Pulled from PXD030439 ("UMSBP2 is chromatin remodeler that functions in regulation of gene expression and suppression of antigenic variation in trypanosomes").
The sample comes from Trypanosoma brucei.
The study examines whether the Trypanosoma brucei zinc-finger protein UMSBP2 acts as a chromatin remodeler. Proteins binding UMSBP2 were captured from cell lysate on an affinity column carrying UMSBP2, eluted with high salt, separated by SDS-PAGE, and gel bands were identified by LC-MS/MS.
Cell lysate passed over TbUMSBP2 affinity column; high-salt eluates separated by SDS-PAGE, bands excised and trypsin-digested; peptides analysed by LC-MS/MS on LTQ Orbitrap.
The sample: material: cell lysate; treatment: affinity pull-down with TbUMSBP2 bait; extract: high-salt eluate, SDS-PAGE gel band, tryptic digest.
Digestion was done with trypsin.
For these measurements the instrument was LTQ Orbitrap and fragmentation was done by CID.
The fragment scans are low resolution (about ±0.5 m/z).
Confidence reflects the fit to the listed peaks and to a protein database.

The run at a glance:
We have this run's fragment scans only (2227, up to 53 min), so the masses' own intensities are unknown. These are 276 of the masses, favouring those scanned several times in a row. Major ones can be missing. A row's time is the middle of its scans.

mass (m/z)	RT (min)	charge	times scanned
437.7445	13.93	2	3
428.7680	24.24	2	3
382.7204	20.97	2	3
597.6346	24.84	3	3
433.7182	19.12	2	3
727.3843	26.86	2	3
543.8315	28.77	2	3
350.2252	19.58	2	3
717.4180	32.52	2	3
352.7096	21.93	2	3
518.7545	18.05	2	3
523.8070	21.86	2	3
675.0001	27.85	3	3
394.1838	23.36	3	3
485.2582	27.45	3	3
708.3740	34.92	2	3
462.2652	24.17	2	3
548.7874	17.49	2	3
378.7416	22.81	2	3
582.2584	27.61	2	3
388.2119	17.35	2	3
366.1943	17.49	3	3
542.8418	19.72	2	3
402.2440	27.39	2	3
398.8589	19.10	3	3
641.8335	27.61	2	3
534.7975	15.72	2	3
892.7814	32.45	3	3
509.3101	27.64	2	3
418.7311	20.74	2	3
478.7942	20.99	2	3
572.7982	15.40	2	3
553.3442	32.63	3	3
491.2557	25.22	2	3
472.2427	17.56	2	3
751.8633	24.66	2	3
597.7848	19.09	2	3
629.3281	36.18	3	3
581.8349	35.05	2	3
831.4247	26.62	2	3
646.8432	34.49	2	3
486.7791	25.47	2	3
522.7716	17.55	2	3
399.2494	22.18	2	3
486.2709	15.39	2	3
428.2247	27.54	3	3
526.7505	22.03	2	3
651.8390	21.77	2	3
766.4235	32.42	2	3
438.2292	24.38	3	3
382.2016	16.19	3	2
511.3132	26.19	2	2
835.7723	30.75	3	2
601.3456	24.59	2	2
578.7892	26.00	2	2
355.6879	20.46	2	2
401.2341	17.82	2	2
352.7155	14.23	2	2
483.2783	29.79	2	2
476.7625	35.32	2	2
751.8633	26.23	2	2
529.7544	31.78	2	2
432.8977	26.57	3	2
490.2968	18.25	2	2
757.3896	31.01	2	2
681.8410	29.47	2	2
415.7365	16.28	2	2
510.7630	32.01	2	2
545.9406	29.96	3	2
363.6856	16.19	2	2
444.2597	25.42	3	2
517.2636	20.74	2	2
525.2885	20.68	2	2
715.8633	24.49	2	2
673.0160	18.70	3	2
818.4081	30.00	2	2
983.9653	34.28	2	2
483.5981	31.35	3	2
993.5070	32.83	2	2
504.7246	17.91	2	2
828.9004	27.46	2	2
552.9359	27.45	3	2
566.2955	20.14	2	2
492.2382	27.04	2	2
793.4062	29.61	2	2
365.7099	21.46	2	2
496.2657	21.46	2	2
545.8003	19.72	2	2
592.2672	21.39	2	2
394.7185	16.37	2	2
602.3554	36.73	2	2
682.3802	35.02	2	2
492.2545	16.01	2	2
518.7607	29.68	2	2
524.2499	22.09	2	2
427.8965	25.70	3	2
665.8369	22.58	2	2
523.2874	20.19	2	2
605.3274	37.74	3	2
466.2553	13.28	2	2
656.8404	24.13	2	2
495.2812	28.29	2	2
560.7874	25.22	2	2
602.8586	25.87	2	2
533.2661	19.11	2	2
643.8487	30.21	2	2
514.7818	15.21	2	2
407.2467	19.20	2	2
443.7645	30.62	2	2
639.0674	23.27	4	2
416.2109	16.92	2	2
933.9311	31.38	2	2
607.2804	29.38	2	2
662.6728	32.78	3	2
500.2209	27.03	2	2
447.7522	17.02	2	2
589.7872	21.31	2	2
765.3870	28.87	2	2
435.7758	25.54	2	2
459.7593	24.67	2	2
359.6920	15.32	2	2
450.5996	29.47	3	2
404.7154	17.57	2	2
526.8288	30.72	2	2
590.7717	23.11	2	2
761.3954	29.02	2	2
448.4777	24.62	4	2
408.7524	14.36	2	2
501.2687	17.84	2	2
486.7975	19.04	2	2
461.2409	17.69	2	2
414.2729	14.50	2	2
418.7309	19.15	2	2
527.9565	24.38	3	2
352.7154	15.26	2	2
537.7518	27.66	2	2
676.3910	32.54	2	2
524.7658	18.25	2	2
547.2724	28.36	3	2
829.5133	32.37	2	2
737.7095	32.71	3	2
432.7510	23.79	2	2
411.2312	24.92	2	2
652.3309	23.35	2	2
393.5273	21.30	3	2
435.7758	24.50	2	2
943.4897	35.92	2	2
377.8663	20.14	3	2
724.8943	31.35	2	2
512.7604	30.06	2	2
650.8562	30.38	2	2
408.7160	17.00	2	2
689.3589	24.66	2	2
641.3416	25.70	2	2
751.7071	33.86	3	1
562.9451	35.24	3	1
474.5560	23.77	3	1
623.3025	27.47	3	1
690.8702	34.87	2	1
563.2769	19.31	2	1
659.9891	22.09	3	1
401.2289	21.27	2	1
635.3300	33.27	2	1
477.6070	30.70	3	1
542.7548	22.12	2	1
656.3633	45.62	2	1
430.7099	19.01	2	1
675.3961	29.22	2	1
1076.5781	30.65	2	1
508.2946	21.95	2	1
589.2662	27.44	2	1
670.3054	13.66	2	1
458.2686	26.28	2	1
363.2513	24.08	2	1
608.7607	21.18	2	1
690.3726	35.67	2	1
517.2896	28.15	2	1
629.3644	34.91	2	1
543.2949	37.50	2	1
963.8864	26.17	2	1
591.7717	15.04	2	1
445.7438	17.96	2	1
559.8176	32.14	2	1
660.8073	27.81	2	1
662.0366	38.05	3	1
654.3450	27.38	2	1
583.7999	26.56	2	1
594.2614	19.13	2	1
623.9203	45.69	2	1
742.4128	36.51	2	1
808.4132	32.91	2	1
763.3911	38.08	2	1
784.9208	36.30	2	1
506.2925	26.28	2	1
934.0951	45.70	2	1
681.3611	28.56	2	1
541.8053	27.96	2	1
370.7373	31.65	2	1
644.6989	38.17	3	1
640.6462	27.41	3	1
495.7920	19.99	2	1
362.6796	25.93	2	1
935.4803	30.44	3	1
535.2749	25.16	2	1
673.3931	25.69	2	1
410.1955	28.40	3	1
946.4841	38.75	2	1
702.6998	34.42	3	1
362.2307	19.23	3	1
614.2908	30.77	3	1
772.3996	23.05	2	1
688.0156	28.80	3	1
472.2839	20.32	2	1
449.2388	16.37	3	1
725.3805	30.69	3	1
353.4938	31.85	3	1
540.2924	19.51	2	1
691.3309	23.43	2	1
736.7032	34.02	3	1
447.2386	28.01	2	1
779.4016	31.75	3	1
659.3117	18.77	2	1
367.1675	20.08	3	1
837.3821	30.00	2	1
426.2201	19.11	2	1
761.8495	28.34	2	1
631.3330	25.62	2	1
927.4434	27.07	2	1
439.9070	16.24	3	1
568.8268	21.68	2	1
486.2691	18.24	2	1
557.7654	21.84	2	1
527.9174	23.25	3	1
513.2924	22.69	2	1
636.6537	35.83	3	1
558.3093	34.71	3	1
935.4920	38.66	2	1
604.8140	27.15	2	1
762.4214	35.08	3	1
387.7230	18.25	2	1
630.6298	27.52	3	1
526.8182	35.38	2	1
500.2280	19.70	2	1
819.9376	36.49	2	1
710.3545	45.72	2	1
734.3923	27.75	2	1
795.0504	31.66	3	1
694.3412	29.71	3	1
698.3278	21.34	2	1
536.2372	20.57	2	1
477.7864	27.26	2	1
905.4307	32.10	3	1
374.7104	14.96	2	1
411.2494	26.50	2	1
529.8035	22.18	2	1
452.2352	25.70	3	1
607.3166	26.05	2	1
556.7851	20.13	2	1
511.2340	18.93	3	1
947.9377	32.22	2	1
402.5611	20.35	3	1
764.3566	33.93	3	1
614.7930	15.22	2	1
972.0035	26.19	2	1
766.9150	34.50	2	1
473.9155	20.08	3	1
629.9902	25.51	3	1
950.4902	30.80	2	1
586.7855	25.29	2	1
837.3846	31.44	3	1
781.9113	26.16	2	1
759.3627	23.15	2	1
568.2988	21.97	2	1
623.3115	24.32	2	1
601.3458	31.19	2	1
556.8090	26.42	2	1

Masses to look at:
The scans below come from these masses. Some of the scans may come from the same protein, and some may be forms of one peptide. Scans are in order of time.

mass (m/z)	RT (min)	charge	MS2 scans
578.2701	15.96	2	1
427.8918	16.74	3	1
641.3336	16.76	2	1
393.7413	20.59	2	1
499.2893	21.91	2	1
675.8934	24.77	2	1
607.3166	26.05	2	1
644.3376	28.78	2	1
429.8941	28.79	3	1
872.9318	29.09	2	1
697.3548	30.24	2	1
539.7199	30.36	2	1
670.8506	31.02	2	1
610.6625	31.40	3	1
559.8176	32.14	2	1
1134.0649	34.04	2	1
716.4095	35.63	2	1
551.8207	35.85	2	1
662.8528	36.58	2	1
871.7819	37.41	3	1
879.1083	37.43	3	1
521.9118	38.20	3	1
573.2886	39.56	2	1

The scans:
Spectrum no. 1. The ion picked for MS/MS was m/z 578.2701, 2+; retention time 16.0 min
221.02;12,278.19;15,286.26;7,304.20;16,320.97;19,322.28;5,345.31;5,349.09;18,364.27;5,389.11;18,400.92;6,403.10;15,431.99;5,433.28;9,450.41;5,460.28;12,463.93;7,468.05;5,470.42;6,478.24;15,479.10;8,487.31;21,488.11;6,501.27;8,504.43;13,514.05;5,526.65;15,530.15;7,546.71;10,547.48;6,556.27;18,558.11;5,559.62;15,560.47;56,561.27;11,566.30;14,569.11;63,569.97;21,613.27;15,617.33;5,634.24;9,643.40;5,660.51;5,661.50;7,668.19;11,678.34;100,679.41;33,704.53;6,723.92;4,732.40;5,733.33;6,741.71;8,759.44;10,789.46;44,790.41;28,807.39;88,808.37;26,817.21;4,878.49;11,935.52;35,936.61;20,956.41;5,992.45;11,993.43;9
Fragment annotation: 304.20 -> y2 +ER, 504.43 -> y4 +TV, 678.34 -> y6 +SS, 807.39 -> y7 +E, 878.49 -> y8 +A, 935.52 -> y9 +G, 992.45 -> y10 +G, 221.02 -> b2 +YG, 278.19 -> b3 +G, 349.09 -> b4 +A, 478.24 -> b5 +E, 286.26 -> y2-H2O, 487.31 -> y4-NH3, 660.51 -> y6-H2O, 460.28 -> b5-H2O, 634.24 -> b7-H2O, 569.11 -> precursor-H2O++, 679.41 -> y6 isotope, 808.37 -> y7 isotope, 936.61 -> y9 isotope
First choice: YGGAESSTVER
Confidence in the match: firm
Alternatives: none found

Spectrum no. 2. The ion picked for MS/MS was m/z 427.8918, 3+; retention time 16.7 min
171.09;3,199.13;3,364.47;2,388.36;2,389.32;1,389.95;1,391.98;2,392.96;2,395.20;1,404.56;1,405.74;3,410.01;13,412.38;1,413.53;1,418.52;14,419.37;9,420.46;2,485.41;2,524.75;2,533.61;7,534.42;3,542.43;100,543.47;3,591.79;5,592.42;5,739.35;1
Fragment annotation: 542.43 -> y9++, 591.79 -> y10++ +V, 199.13 -> b2 +VV, 171.09 -> a2
First choice: VVNETEHQLGR
Confidence in the match: firm
Alternatives: none found

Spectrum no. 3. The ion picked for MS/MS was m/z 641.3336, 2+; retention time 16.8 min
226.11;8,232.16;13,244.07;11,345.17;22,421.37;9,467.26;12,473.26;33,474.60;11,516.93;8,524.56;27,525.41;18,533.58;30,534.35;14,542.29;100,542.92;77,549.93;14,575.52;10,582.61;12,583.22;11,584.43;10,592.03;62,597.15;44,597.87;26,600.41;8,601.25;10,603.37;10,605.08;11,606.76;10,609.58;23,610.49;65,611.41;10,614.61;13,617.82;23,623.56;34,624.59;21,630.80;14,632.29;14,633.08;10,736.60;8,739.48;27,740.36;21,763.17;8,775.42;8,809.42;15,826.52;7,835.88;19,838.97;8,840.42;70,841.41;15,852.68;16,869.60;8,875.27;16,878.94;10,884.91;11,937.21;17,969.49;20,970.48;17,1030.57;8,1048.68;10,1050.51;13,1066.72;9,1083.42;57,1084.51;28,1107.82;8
Fragment annotation: 232.16 -> y2 +GR, 345.17 -> y3 +L, 473.26 -> y4 +Q, 610.49 -> y5 +H, 739.48 -> y6 +E, 840.42 -> y7 +T, 969.49 -> y8 +E, 1083.42 -> y9 +N, 542.29 -> y9++, 592.03 -> y10++ +V, 809.42 -> b7, 1050.51 -> b9 +QL, 1107.82 -> b10 +G, 516.93 -> b9-H2O++, 632.29 -> precursor-H2O++, 611.41 -> y5 isotope, 841.41 -> y7 isotope, 1084.51 -> y9 isotope
First choice: VVNETEHQLGR
Confidence in the match: firm
Alternatives: none found

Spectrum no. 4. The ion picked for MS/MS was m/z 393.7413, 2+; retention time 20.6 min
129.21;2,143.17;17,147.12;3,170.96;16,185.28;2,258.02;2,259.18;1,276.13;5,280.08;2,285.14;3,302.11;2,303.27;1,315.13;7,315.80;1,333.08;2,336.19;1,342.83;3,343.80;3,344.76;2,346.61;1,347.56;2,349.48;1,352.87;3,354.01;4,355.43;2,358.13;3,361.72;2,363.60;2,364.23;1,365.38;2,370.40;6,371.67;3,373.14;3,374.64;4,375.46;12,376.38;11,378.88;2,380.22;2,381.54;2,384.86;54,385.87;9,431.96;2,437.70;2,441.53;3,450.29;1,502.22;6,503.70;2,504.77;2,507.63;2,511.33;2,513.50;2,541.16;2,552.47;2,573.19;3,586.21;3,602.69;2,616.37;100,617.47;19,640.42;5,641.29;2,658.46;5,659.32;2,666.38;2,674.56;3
Fragment annotation: 147.12 -> y1 +K, 276.13 -> y2 +E, 616.37 -> y5 +LQV, 170.96 -> b2 +LG, 511.33 -> b5 +LQV, 640.42 -> b6 +E, 143.17 -> a2, 384.86 -> precursor-H2O++, 617.47 -> y5 isotope, 641.29 -> b6 isotope
First choice: LGLQVEK
Confidence in the match: good
Alternatives: none found

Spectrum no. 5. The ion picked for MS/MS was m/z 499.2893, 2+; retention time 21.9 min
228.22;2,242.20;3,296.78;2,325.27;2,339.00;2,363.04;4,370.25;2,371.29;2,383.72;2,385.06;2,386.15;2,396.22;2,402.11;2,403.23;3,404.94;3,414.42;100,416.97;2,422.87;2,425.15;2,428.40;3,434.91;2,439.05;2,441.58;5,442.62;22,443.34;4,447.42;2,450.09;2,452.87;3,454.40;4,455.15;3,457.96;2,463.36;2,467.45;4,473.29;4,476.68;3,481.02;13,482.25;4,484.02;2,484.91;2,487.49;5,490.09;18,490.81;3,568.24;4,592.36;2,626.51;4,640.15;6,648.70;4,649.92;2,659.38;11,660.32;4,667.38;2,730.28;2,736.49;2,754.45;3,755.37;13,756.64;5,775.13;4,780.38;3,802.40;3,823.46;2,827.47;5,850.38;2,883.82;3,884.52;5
Fragment annotation: 659.38 -> y7, 827.47 -> y9 +PA, 414.42 -> y9++, 884.52 -> y10 +G, 442.62 -> y10++, 396.22 -> b5, 467.45 -> b6 +A, 667.38 -> b8 +EA, 780.38 -> b9 +I, 490.09 -> precursor-H2O++, 660.32 -> y7 isotope
First choice: IGPAGAEAIAK
Confidence in the match: firm
Alternatives: none found

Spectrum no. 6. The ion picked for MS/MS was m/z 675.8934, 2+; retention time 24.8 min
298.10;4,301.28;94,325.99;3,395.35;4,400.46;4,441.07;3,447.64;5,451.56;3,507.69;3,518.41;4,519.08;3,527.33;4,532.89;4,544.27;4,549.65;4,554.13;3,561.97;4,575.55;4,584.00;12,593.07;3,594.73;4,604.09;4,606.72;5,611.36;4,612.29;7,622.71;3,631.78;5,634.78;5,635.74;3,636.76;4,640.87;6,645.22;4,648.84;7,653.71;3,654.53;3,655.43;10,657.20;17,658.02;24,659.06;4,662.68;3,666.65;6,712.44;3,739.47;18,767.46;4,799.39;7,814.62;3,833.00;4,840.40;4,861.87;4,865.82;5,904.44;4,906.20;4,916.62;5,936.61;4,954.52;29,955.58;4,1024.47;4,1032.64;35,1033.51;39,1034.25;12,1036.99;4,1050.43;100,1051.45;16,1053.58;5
Fragment annotation: 301.28 -> y3 +PGK, 400.46 -> y4 +V, 739.47 -> y7 +PQN, 840.40 -> y8 +T, 954.52 -> y9 +N, 1053.58 -> y10 +V, 584.00 -> y11++ +L, 298.10 -> b3 +AIL, 612.29 -> b6 +VNT, 1050.43 -> b10, 1032.64 -> b10-H2O, 1033.51 -> b10-NH3, 955.58 -> y9 isotope, 1051.45 -> b10 isotope
First choice: AILVNTPQNVPGK
Confidence in the match: firm
Alternatives: none found

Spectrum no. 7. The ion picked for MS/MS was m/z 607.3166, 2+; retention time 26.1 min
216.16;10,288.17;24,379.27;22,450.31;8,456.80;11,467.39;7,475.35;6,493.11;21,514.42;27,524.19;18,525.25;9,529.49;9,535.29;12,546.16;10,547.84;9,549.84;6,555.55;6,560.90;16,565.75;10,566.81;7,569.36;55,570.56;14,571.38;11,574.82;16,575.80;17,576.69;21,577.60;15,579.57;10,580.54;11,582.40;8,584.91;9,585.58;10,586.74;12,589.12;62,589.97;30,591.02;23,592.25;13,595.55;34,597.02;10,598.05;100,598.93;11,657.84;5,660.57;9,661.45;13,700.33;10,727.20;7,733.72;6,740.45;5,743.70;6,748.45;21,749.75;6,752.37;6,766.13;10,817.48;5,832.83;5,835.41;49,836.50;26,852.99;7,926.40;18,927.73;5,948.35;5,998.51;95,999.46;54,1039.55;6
Fragment annotation: 288.17 -> y2 +LR, 514.42 -> y4 +PE, 661.45 -> y5 +F, 748.45 -> y6 +S, 835.41 -> y7 +S, 998.51 -> y8 +Y, 216.16 -> b2 +SK, 379.27 -> b3 +Y, 700.33 -> b6 +SSF, 926.40 -> b8 +PE, 1039.55 -> b9 +L, 817.48 -> y7-H2O, 535.29 -> b5-H2O, 598.05 -> precursor-H2O++, 836.50 -> y7 isotope, 999.46 -> y8 isotope
First choice: SKYSSFPELR
Confidence in the match: firm
Alternatives: none found

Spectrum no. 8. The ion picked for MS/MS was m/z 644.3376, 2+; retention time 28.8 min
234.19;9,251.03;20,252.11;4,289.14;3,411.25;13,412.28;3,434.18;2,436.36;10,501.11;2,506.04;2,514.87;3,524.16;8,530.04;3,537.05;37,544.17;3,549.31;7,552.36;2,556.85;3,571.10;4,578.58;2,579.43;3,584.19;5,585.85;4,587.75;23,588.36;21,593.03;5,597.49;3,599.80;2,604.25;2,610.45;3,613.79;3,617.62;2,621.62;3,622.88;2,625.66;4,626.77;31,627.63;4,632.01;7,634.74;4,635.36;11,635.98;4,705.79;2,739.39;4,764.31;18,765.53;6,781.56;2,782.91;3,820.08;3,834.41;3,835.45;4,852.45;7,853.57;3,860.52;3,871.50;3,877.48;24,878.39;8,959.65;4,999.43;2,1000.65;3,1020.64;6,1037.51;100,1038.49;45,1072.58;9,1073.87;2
Fragment annotation: 289.14 -> y2 +NR, 436.36 -> y3 +F, 549.31 -> y4 +L, 764.31 -> y6 +NT, 877.48 -> y7 +L, 1037.51 -> y8 +C[Carbamidomethyl], 587.75 -> y9++ +H, 251.03 -> b2 +IH, 411.25 -> b3 +C[Carbamidomethyl], 524.16 -> b4 +L, 739.39 -> b6 +NT, 852.45 -> b7 +L, 999.43 -> b8 +F, 860.52 -> y7-NH3, 234.19 -> b2-NH3, 834.41 -> b7-H2O, 835.45 -> b7-NH3, 635.36 -> precursor-H2O++, 412.28 -> b3 isotope, 853.57 -> b7 isotope, 878.39 -> y7 isotope, 1038.49 -> y8 isotope
First choice: IHC[Carbamidomethyl]LNTLFNR
Confidence in the match: firm
Alternatives: none found

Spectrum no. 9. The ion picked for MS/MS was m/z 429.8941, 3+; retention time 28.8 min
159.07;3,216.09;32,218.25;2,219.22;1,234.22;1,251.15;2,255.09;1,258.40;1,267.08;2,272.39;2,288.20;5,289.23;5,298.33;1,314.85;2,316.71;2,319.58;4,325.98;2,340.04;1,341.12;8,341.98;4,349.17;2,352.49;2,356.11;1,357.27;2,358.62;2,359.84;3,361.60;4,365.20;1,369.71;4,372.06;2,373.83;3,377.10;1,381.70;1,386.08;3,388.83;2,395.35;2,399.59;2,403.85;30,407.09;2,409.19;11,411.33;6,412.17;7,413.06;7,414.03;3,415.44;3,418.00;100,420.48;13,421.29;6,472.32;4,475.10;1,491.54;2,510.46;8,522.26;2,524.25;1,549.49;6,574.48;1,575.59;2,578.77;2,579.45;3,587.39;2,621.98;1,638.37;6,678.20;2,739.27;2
Same neutral mass as scan 8, at another charge and at about the same time. The peaks in common include that scan's b2, b3 and y4.
Fragment annotation: 549.49 -> y4, 251.15 -> b2 +IH, 411.33 -> b3 +C[Carbamidomethyl], 638.37 -> b5 +LN, 418.00 -> b7-H2O++
First choice: IHC[Carbamidomethyl]LNTLFNR
Confidence in the match: firm
Alternatives: none found

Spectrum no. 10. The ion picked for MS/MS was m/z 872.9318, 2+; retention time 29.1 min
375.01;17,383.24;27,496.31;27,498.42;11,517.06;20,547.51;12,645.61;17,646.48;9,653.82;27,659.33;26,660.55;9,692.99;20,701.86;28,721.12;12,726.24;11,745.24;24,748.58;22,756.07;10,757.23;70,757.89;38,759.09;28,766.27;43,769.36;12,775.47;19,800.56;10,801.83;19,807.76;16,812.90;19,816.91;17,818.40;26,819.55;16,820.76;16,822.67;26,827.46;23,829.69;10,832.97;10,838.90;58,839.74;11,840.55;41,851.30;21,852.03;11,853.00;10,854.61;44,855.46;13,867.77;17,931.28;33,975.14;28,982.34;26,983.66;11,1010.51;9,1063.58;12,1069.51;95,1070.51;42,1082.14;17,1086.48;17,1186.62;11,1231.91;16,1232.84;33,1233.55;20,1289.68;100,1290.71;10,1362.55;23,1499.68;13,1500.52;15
Fragment annotation: 383.24 -> y3 +HAR, 822.67 -> y6 +YYI, 982.34 -> y7 +C[Carbamidomethyl], 1069.51 -> y8 +S, 1232.84 -> y9 +Y, 1289.68 -> y10 +G, 645.61 -> y10++, 701.86 -> y11++ +L, 766.27 -> y12++ +Q, 1086.48 -> b9, 1362.55 -> b11 +YI, 1499.68 -> b12 +H, 496.31 -> y4 or b5-NH3, 659.33 -> y5 or b6-NH3, 1070.51 -> y8 isotope, 1290.71 -> y10 isotope
First choice: ITQLGYSC[Carbamidomethyl]YYIHAR
Confidence in the match: firm
Alternatives: none found

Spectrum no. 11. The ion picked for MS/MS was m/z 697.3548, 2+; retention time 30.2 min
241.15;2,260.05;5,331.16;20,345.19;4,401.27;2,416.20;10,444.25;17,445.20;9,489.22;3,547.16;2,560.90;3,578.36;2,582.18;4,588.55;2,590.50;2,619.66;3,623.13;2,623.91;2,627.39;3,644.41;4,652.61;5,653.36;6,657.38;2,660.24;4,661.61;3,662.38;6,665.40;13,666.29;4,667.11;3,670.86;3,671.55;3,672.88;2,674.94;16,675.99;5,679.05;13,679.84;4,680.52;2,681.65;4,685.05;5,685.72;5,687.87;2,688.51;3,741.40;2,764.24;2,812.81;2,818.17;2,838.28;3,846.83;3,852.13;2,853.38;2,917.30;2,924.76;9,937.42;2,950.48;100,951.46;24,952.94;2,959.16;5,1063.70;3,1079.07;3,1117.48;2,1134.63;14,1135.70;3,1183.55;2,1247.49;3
Fragment annotation: 582.18 -> y4, 653.36 -> y5 +A, 853.38 -> y7 +VT, 950.48 -> y8 +P, 1063.70 -> y9 +I, 1134.63 -> y10 +A, 260.05 -> b2 +VC[Carbamidomethyl], 331.16 -> b3 +A, 444.25 -> b4 +I, 741.40 -> b7 +PVT, 1247.49 -> b11, 416.20 -> a4, 688.51 -> precursor-H2O++, 951.46 -> y8 isotope, 1135.70 -> y10 isotope
First choice: VC[Carbamidomethyl]AIPVTAFC[Carbamidomethyl]QK
Confidence in the match: firm
Alternatives: none found

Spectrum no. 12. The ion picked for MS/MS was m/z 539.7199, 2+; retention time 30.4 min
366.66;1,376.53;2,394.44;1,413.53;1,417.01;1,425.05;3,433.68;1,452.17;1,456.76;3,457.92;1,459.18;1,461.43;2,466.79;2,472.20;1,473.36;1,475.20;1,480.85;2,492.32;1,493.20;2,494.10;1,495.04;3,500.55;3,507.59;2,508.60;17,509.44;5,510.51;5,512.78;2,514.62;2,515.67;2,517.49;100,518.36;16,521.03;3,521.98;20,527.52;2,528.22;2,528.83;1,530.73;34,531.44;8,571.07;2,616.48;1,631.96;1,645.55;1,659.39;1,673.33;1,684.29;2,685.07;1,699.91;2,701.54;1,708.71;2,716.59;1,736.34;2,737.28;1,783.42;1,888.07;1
Fragment annotation: -
First choice: no peptide assigned

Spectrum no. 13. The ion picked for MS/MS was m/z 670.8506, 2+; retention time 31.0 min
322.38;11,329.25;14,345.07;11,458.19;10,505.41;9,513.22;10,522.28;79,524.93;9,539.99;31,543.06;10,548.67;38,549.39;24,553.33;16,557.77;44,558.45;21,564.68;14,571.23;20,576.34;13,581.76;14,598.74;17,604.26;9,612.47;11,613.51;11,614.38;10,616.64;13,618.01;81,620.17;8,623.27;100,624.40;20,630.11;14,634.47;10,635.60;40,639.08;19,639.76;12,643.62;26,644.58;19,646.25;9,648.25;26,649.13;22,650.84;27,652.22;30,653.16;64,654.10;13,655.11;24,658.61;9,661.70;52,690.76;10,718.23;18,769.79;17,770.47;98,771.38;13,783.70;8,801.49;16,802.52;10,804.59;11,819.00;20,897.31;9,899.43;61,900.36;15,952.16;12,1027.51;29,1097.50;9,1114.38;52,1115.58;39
Fragment annotation: 522.28 -> y4, 623.27 -> y5 +T, 770.47 -> y6 +F, 899.43 -> y7 +E, 1027.51 -> y8 +Q, 1114.38 -> y9 +S, 557.77 -> y9++, 571.23 -> b5, 1097.50 -> y9-NH3, 553.33 -> b5-H2O, 801.49 -> b7-H2O, 661.70 -> precursor-H2O++, 624.40 -> y5 isotope, 771.38 -> y6 isotope, 802.52 -> b7-H2O isotope, 900.36 -> y7 isotope, 1115.58 -> y9 isotope
First choice: LLSQEFTSLM[Oxidation]R
Confidence in the match: firm
Alternatives: none found

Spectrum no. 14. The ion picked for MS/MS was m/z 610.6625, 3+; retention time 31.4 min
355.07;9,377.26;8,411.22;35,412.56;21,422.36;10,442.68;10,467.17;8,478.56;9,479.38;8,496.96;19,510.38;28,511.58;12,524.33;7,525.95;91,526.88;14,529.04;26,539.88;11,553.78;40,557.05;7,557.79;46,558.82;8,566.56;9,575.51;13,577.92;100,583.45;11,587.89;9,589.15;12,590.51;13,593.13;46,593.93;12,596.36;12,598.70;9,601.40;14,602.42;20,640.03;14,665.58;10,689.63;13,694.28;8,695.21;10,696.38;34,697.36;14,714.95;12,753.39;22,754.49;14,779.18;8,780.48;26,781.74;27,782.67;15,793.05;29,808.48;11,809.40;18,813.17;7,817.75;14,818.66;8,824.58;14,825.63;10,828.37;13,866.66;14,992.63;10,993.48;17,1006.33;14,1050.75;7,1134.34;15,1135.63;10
Fragment annotation: -
First choice: not identified

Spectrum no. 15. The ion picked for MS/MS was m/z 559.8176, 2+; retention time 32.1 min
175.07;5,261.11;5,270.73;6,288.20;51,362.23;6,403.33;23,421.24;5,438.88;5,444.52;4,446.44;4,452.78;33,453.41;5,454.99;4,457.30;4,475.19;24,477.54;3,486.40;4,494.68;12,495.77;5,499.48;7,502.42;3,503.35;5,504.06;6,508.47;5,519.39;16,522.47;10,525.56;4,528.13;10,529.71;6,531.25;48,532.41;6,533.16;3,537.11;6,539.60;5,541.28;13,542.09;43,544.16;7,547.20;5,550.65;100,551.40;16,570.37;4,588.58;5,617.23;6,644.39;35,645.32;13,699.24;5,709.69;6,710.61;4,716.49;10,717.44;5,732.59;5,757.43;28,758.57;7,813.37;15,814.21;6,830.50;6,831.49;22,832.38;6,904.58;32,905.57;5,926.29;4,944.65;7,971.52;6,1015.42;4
Fragment annotation: 175.07 -> y1 +R, 288.20 -> y2 +L, 403.33 -> y3 +D, 531.25 -> y4 +Q, 644.39 -> y5 +L, 757.43 -> y6 +L, 904.58 -> y7 +M[Oxidation], 452.78 -> y7++, 362.23 -> b3 +LTM[Oxidation], 475.19 -> b4 +L, 716.49 -> b6 +LQ, 831.49 -> b7 +D, 944.65 -> b8 +L, 457.30 -> b4-H2O, 570.37 -> b5-H2O, 813.37 -> b7-H2O, 550.65 -> precursor-H2O++, 532.41 -> y4 isotope, 645.32 -> y5 isotope, 717.44 -> b6 isotope, 758.57 -> y6 isotope, 814.21 -> b7-H2O isotope, 832.38 -> b7 isotope, 905.57 -> y7 isotope
First choice: LTM[Oxidation]LLQDLR
Confidence in the match: firm
Alternatives: none found

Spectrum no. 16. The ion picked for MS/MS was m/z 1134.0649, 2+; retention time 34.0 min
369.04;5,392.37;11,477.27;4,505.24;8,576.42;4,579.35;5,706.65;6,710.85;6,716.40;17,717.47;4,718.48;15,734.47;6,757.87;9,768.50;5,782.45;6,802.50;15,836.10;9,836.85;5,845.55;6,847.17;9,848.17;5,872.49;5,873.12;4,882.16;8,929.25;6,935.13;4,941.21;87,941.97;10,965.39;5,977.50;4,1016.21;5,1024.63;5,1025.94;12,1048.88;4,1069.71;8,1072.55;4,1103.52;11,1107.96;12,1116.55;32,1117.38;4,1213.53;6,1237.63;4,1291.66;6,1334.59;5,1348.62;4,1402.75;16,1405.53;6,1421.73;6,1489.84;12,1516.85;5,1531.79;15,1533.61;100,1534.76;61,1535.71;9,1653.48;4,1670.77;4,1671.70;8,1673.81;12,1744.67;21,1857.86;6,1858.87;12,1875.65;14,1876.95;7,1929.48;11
Fragment annotation: -
First choice: unidentified

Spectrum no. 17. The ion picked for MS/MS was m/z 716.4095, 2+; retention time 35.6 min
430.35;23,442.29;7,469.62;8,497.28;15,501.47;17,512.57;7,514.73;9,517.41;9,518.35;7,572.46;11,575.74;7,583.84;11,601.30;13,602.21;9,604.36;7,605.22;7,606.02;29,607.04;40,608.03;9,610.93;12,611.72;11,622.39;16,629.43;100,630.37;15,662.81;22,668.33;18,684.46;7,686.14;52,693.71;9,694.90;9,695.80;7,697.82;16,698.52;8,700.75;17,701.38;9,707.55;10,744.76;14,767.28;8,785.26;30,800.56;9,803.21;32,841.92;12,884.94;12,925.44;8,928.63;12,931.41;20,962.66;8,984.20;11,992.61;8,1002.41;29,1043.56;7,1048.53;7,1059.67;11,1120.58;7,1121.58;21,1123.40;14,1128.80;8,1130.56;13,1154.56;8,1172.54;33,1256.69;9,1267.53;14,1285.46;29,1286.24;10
Fragment annotation: 430.35 -> y4, 501.47 -> y5 +A, 572.46 -> y6 +A, 629.43 -> y7 +G, 928.63 -> y10 +SLV, 1043.56 -> y11 +D, 1130.56 -> y12 +S, 622.39 -> y13++ +L, 803.21 -> b8, 931.41 -> b10 +GA, 1002.41 -> b11 +A, 1172.54 -> b13 +GI, 1285.46 -> b14 +I, 686.14 -> b7-H2O, 785.26 -> b8-H2O, 1154.56 -> b13-H2O, 1267.53 -> b14-H2O, 707.55 -> precursor-H2O++, 630.37 -> y7 isotope
First choice: STLSDSLVGAAGIIK
Confidence in the match: firm
Alternatives: none found

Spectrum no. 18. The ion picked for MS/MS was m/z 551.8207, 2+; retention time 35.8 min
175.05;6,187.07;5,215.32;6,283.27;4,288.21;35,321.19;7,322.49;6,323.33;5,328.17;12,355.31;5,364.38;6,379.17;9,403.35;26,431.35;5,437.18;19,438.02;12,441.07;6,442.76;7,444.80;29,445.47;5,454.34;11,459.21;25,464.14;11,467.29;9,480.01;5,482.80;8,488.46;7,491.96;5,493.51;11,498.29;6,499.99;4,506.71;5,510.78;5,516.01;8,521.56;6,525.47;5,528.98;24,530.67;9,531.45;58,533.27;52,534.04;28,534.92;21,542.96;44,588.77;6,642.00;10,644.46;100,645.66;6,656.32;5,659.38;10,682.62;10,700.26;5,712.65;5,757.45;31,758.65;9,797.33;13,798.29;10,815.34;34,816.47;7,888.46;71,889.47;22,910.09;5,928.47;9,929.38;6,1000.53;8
Against scan 15, this peptide measures about 15.99 Da lighter. The peaks in common include that scan's y1, y2, y3, y4, y5 and y6. Moved by the same mass: scan 15's b4 to 459.21, b6 to 700.26, b7 to 815.34, b8 to 928.47, y7 to 888.46.
Fragment annotation: 175.05 -> y1 +R, 288.21 -> y2 +L, 403.35 -> y3 +D, 531.45 -> y4 +Q, 644.46 -> y5 +L, 757.45 -> y6 +L, 379.17 -> y6++, 888.46 -> y7 +M, 444.80 -> y7++, 215.32 -> b2 +LT, 459.21 -> b4 +ML, 700.26 -> b6 +LQ, 815.34 -> b7 +D, 928.47 -> b8 +L, 328.17 -> b3-H2O, 797.33 -> b7-H2O, 187.07 -> a2, 431.35 -> a4, 542.96 -> precursor-H2O++, 758.65 -> y6 isotope, 816.47 -> b7 isotope, 889.47 -> y7 isotope, 929.38 -> b8 isotope
First choice: LTMLLQDLR
Confidence in the match: firm
Alternatives: none found

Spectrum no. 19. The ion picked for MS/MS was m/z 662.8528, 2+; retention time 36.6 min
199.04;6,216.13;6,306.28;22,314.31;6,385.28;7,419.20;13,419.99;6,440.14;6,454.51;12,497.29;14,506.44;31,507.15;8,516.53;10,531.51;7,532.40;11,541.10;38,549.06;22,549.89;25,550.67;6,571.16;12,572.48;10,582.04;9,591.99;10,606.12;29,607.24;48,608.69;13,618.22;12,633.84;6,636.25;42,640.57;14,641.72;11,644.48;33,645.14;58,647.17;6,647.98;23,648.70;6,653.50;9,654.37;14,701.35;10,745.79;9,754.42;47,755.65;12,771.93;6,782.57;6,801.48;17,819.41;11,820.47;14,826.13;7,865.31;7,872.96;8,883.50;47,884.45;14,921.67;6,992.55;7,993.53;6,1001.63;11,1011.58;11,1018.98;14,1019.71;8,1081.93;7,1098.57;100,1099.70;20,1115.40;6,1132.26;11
Compared with scan 13, the neutral mass is about 16.00 Da lighter. The peaks in common include that scan's b5. Moved by the same mass: that scan's y5 to 607.24, y6 to 754.42, y7 to 883.50, y8 to 1011.58, y9 to 1098.57.
Fragment annotation: 306.28 -> y2 +MR, 419.20 -> y3 +L, 607.24 -> y5 +TS, 754.42 -> y6 +F, 883.50 -> y7 +E, 1011.58 -> y8 +Q, 1098.57 -> y9 +S, 549.89 -> y9++, 314.31 -> b3 +LLS, 571.16 -> b5 +QE, 819.41 -> b7 +FT, 1019.71 -> b9 +SL, 865.31 -> y7-H2O, 701.35 -> b6-NH3, 801.48 -> b7-H2O, 1001.63 -> b9-H2O, 199.04 -> a2, 506.44 -> y4 or y8++, 884.45 -> y7 isotope, 1099.70 -> y9 isotope
First choice: LLSQEFTSLMR
Confidence in the match: firm
Alternatives: none found

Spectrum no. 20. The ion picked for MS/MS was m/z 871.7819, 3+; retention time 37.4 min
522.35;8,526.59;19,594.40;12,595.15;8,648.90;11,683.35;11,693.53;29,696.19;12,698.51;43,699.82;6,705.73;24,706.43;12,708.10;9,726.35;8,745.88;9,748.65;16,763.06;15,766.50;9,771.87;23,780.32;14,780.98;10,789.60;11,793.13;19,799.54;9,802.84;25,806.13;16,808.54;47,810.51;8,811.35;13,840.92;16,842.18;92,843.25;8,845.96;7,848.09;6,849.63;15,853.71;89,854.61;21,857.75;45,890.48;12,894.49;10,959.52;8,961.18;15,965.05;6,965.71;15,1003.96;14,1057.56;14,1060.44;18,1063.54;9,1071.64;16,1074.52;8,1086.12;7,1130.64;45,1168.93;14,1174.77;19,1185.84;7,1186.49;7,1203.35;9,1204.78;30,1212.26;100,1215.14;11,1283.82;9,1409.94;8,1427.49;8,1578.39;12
Fragment annotation: 693.53 -> y6, 808.54 -> y7 +D, 1204.78 -> y11, 1057.56 -> y19++, 1186.49 -> y21++ +QE, 1071.64 -> b9, 648.90 -> b11++ +KP, 1409.94 -> b12 +I, 705.73 -> b12++, 789.60 -> b14++ +PA, 853.71 -> b15++ +E, 961.18 -> b17++ +VD, 1074.52 -> b19++ +PE, 1130.64 -> b20++ +L, 1212.26 -> b21++ +Y, 1203.35 -> b21-H2O++
First choice: IEQELDTEIKPIPAEVDPELYTA
Confidence in the match: firm
Alternatives: none found

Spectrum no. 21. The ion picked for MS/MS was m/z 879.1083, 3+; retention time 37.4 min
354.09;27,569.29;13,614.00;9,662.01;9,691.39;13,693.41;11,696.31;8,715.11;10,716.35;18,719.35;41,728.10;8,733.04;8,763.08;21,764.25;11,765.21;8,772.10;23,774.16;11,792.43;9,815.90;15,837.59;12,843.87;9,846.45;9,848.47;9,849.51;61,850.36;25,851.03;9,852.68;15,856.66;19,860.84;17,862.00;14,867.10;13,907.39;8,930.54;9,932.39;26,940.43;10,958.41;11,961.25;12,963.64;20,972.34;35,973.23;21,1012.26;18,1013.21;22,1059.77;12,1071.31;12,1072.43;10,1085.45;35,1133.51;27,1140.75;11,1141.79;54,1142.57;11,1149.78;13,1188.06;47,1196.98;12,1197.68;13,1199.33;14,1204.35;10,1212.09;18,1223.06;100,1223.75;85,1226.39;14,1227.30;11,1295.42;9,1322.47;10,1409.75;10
Against scan 20, the neutral mass is about 21.98 Da heavier. Recurring here: that scan's b12 and y6. Moved by the same mass, divided by the ion's charge: that scan's b17++ to 972.34, b19++ to 1085.45, b20++ to 1141.79, b21++ to 1223.06, y11 to 1226.39.
Fragment annotation: 354.09 -> y3 +YTA, 693.41 -> y6 +PEL, 907.39 -> y8 +VD, 1226.39 -> y11 +PAE[Cation:Na], 1196.98 -> y21++, 958.41 -> b8, 1409.75 -> b12, 972.34 -> b17++, 1085.45 -> b19++ +PE, 1141.79 -> b20++ +L, 1223.06 -> b21++ +Y, 1188.06 -> y21-H2O++, 940.43 -> b8-H2O, 1227.30 -> y11 isotope
First choice: IEQELDTEIKPIPAEVDPELYTA plus a sodium ion in place of a proton (+21.982 Da), site not determined
Confidence in the match: good
Alternatives: none found

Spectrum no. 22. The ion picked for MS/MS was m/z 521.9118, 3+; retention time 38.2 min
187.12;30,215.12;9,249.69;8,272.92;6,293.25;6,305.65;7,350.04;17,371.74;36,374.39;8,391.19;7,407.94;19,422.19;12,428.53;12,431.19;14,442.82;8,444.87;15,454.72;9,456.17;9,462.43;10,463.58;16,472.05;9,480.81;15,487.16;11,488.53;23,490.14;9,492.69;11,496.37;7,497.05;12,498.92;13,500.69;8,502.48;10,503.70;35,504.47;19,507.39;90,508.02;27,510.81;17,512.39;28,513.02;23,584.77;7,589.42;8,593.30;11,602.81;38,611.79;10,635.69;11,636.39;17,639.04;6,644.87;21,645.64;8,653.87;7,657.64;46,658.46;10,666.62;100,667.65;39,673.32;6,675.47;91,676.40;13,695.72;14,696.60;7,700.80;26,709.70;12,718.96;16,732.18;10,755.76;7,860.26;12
Fragment annotation: -
First choice: not identified

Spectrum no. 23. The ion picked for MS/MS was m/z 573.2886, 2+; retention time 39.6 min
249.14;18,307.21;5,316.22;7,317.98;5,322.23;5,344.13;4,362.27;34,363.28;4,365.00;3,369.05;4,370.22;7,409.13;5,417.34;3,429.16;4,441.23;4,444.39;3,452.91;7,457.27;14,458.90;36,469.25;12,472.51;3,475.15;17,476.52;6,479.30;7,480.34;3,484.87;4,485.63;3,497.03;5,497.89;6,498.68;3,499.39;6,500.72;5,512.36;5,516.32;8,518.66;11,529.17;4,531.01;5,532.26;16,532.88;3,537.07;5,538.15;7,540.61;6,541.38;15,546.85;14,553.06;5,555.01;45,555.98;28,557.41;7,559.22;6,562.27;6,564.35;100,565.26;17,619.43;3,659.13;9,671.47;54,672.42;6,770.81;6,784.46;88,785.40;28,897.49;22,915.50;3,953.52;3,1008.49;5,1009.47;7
Fragment annotation: 322.23 -> y2 +FR, 469.25 -> y3 +F, 671.47 -> y5 +SD, 784.46 -> y6 +L, 897.49 -> y7 +I, 249.14 -> b2 +M[Oxidation]T, 362.27 -> b3 +I, 562.27 -> b5 +LS, 344.13 -> b3-H2O, 457.27 -> b4-H2O, 953.52 -> b8-H2O, 564.35 -> precursor-H2O++, 363.28 -> b3 isotope, 672.42 -> y5 isotope, 785.40 -> y6 isotope
First choice: M[Oxidation]TILSDFFR
Confidence in the match: firm
Alternatives: none found

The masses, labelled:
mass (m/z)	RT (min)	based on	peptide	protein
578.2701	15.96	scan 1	YGGAESSTVER	Non-canonical E2 ubiquitin-conjugating enzyme C-terminal domain-containing protein (Q383U1)
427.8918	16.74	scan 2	VVNETEHQLGR	Non-canonical E2 ubiquitin-conjugating enzyme C-terminal domain-containing protein (Q383U1)
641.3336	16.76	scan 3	VVNETEHQLGR	Non-canonical E2 ubiquitin-conjugating enzyme C-terminal domain-containing protein (Q383U1)
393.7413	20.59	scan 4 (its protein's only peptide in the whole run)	LGLQVEK	Uncharacterized protein (Q381S8) (rests on one peptide)
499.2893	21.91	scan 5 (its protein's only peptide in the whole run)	IGPAGAEAIAK	Leucine-rich repeat protein (LRRP) (Q386W3) (rests on one peptide)
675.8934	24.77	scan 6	AILVNTPQNVPGK	Kynurenine aminotransferase, putative (Q389E5)
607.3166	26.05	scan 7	SKYSSFPELR	Non-canonical E2 ubiquitin-conjugating enzyme C-terminal domain-containing protein (Q383U1)
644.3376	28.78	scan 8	IHC[Carbamidomethyl]LNTLFNR	Probable eukaryotic initiation factor 4A (Q38BK1)
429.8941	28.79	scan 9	IHC[Carbamidomethyl]LNTLFNR	Probable eukaryotic initiation factor 4A (Q38BK1)
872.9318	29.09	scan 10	ITQLGYSC[Carbamidomethyl]YYIHAR	Probable eukaryotic initiation factor 4A (Q38BK1)
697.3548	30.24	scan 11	VC[Carbamidomethyl]AIPVTAFC[Carbamidomethyl]QK	Kynurenine aminotransferase, putative (Q389E5)
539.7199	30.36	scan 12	unassigned	-
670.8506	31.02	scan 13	LLSQEFTSLM[Oxidation]R	Probable eukaryotic initiation factor 4A (Q38BK1)
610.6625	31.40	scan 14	unassigned	-
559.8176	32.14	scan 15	LTM[Oxidation]LLQDLR	Non-canonical E2 ubiquitin-conjugating enzyme C-terminal domain-containing protein (Q383U1)
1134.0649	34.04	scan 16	unassigned	-
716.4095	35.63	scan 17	STLSDSLVGAAGIIK	Elongation factor 2 (Q38BE4)
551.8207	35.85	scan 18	LTMLLQDLR	Non-canonical E2 ubiquitin-conjugating enzyme C-terminal domain-containing protein (Q383U1)
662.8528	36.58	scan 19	LLSQEFTSLMR	Probable eukaryotic initiation factor 4A (Q38BK1)
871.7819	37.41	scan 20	IEQELDTEIKPIPAEVDPELYTA	Probable eukaryotic initiation factor 4A (Q38BK1)
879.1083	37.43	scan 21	IEQELDTEIKPIPAEVDPELYTA plus a sodium ion in place of a proton (+21.982 Da), site not determined	Probable eukaryotic initiation factor 4A (Q38BK1)
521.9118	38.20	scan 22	unassigned	-
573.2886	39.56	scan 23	M[Oxidation]TILSDFFR	Non-canonical E2 ubiquitin-conjugating enzyme C-terminal domain-containing protein (Q383U1)

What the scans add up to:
- Scans 1, 2, 3, 7, 15, 18 and 23: 5 peptides of Non-canonical E2 ubiquitin-conjugating enzyme C-terminal domain-containing protein (Tb11.01.1640, Q383U1). These scans cover residues 115-123, 184-194, 315-325 and 387-405 of its 451 residues.
- Scans 6 and 11: 2 peptides of Kynurenine aminotransferase, putative (Tb10.389.1810, Q389E5). These scans cover residues 177-189 and 379-390 of its 429 residues.
- Scans 8, 9, 10, 13, 19, 20 and 21: 4 peptides of Probable eukaryotic initiation factor 4A (Tb10.70.3290, Q38BK1). These scans cover residues 186-196, 257-266, 289-302 and 384-406 of its 406 residues.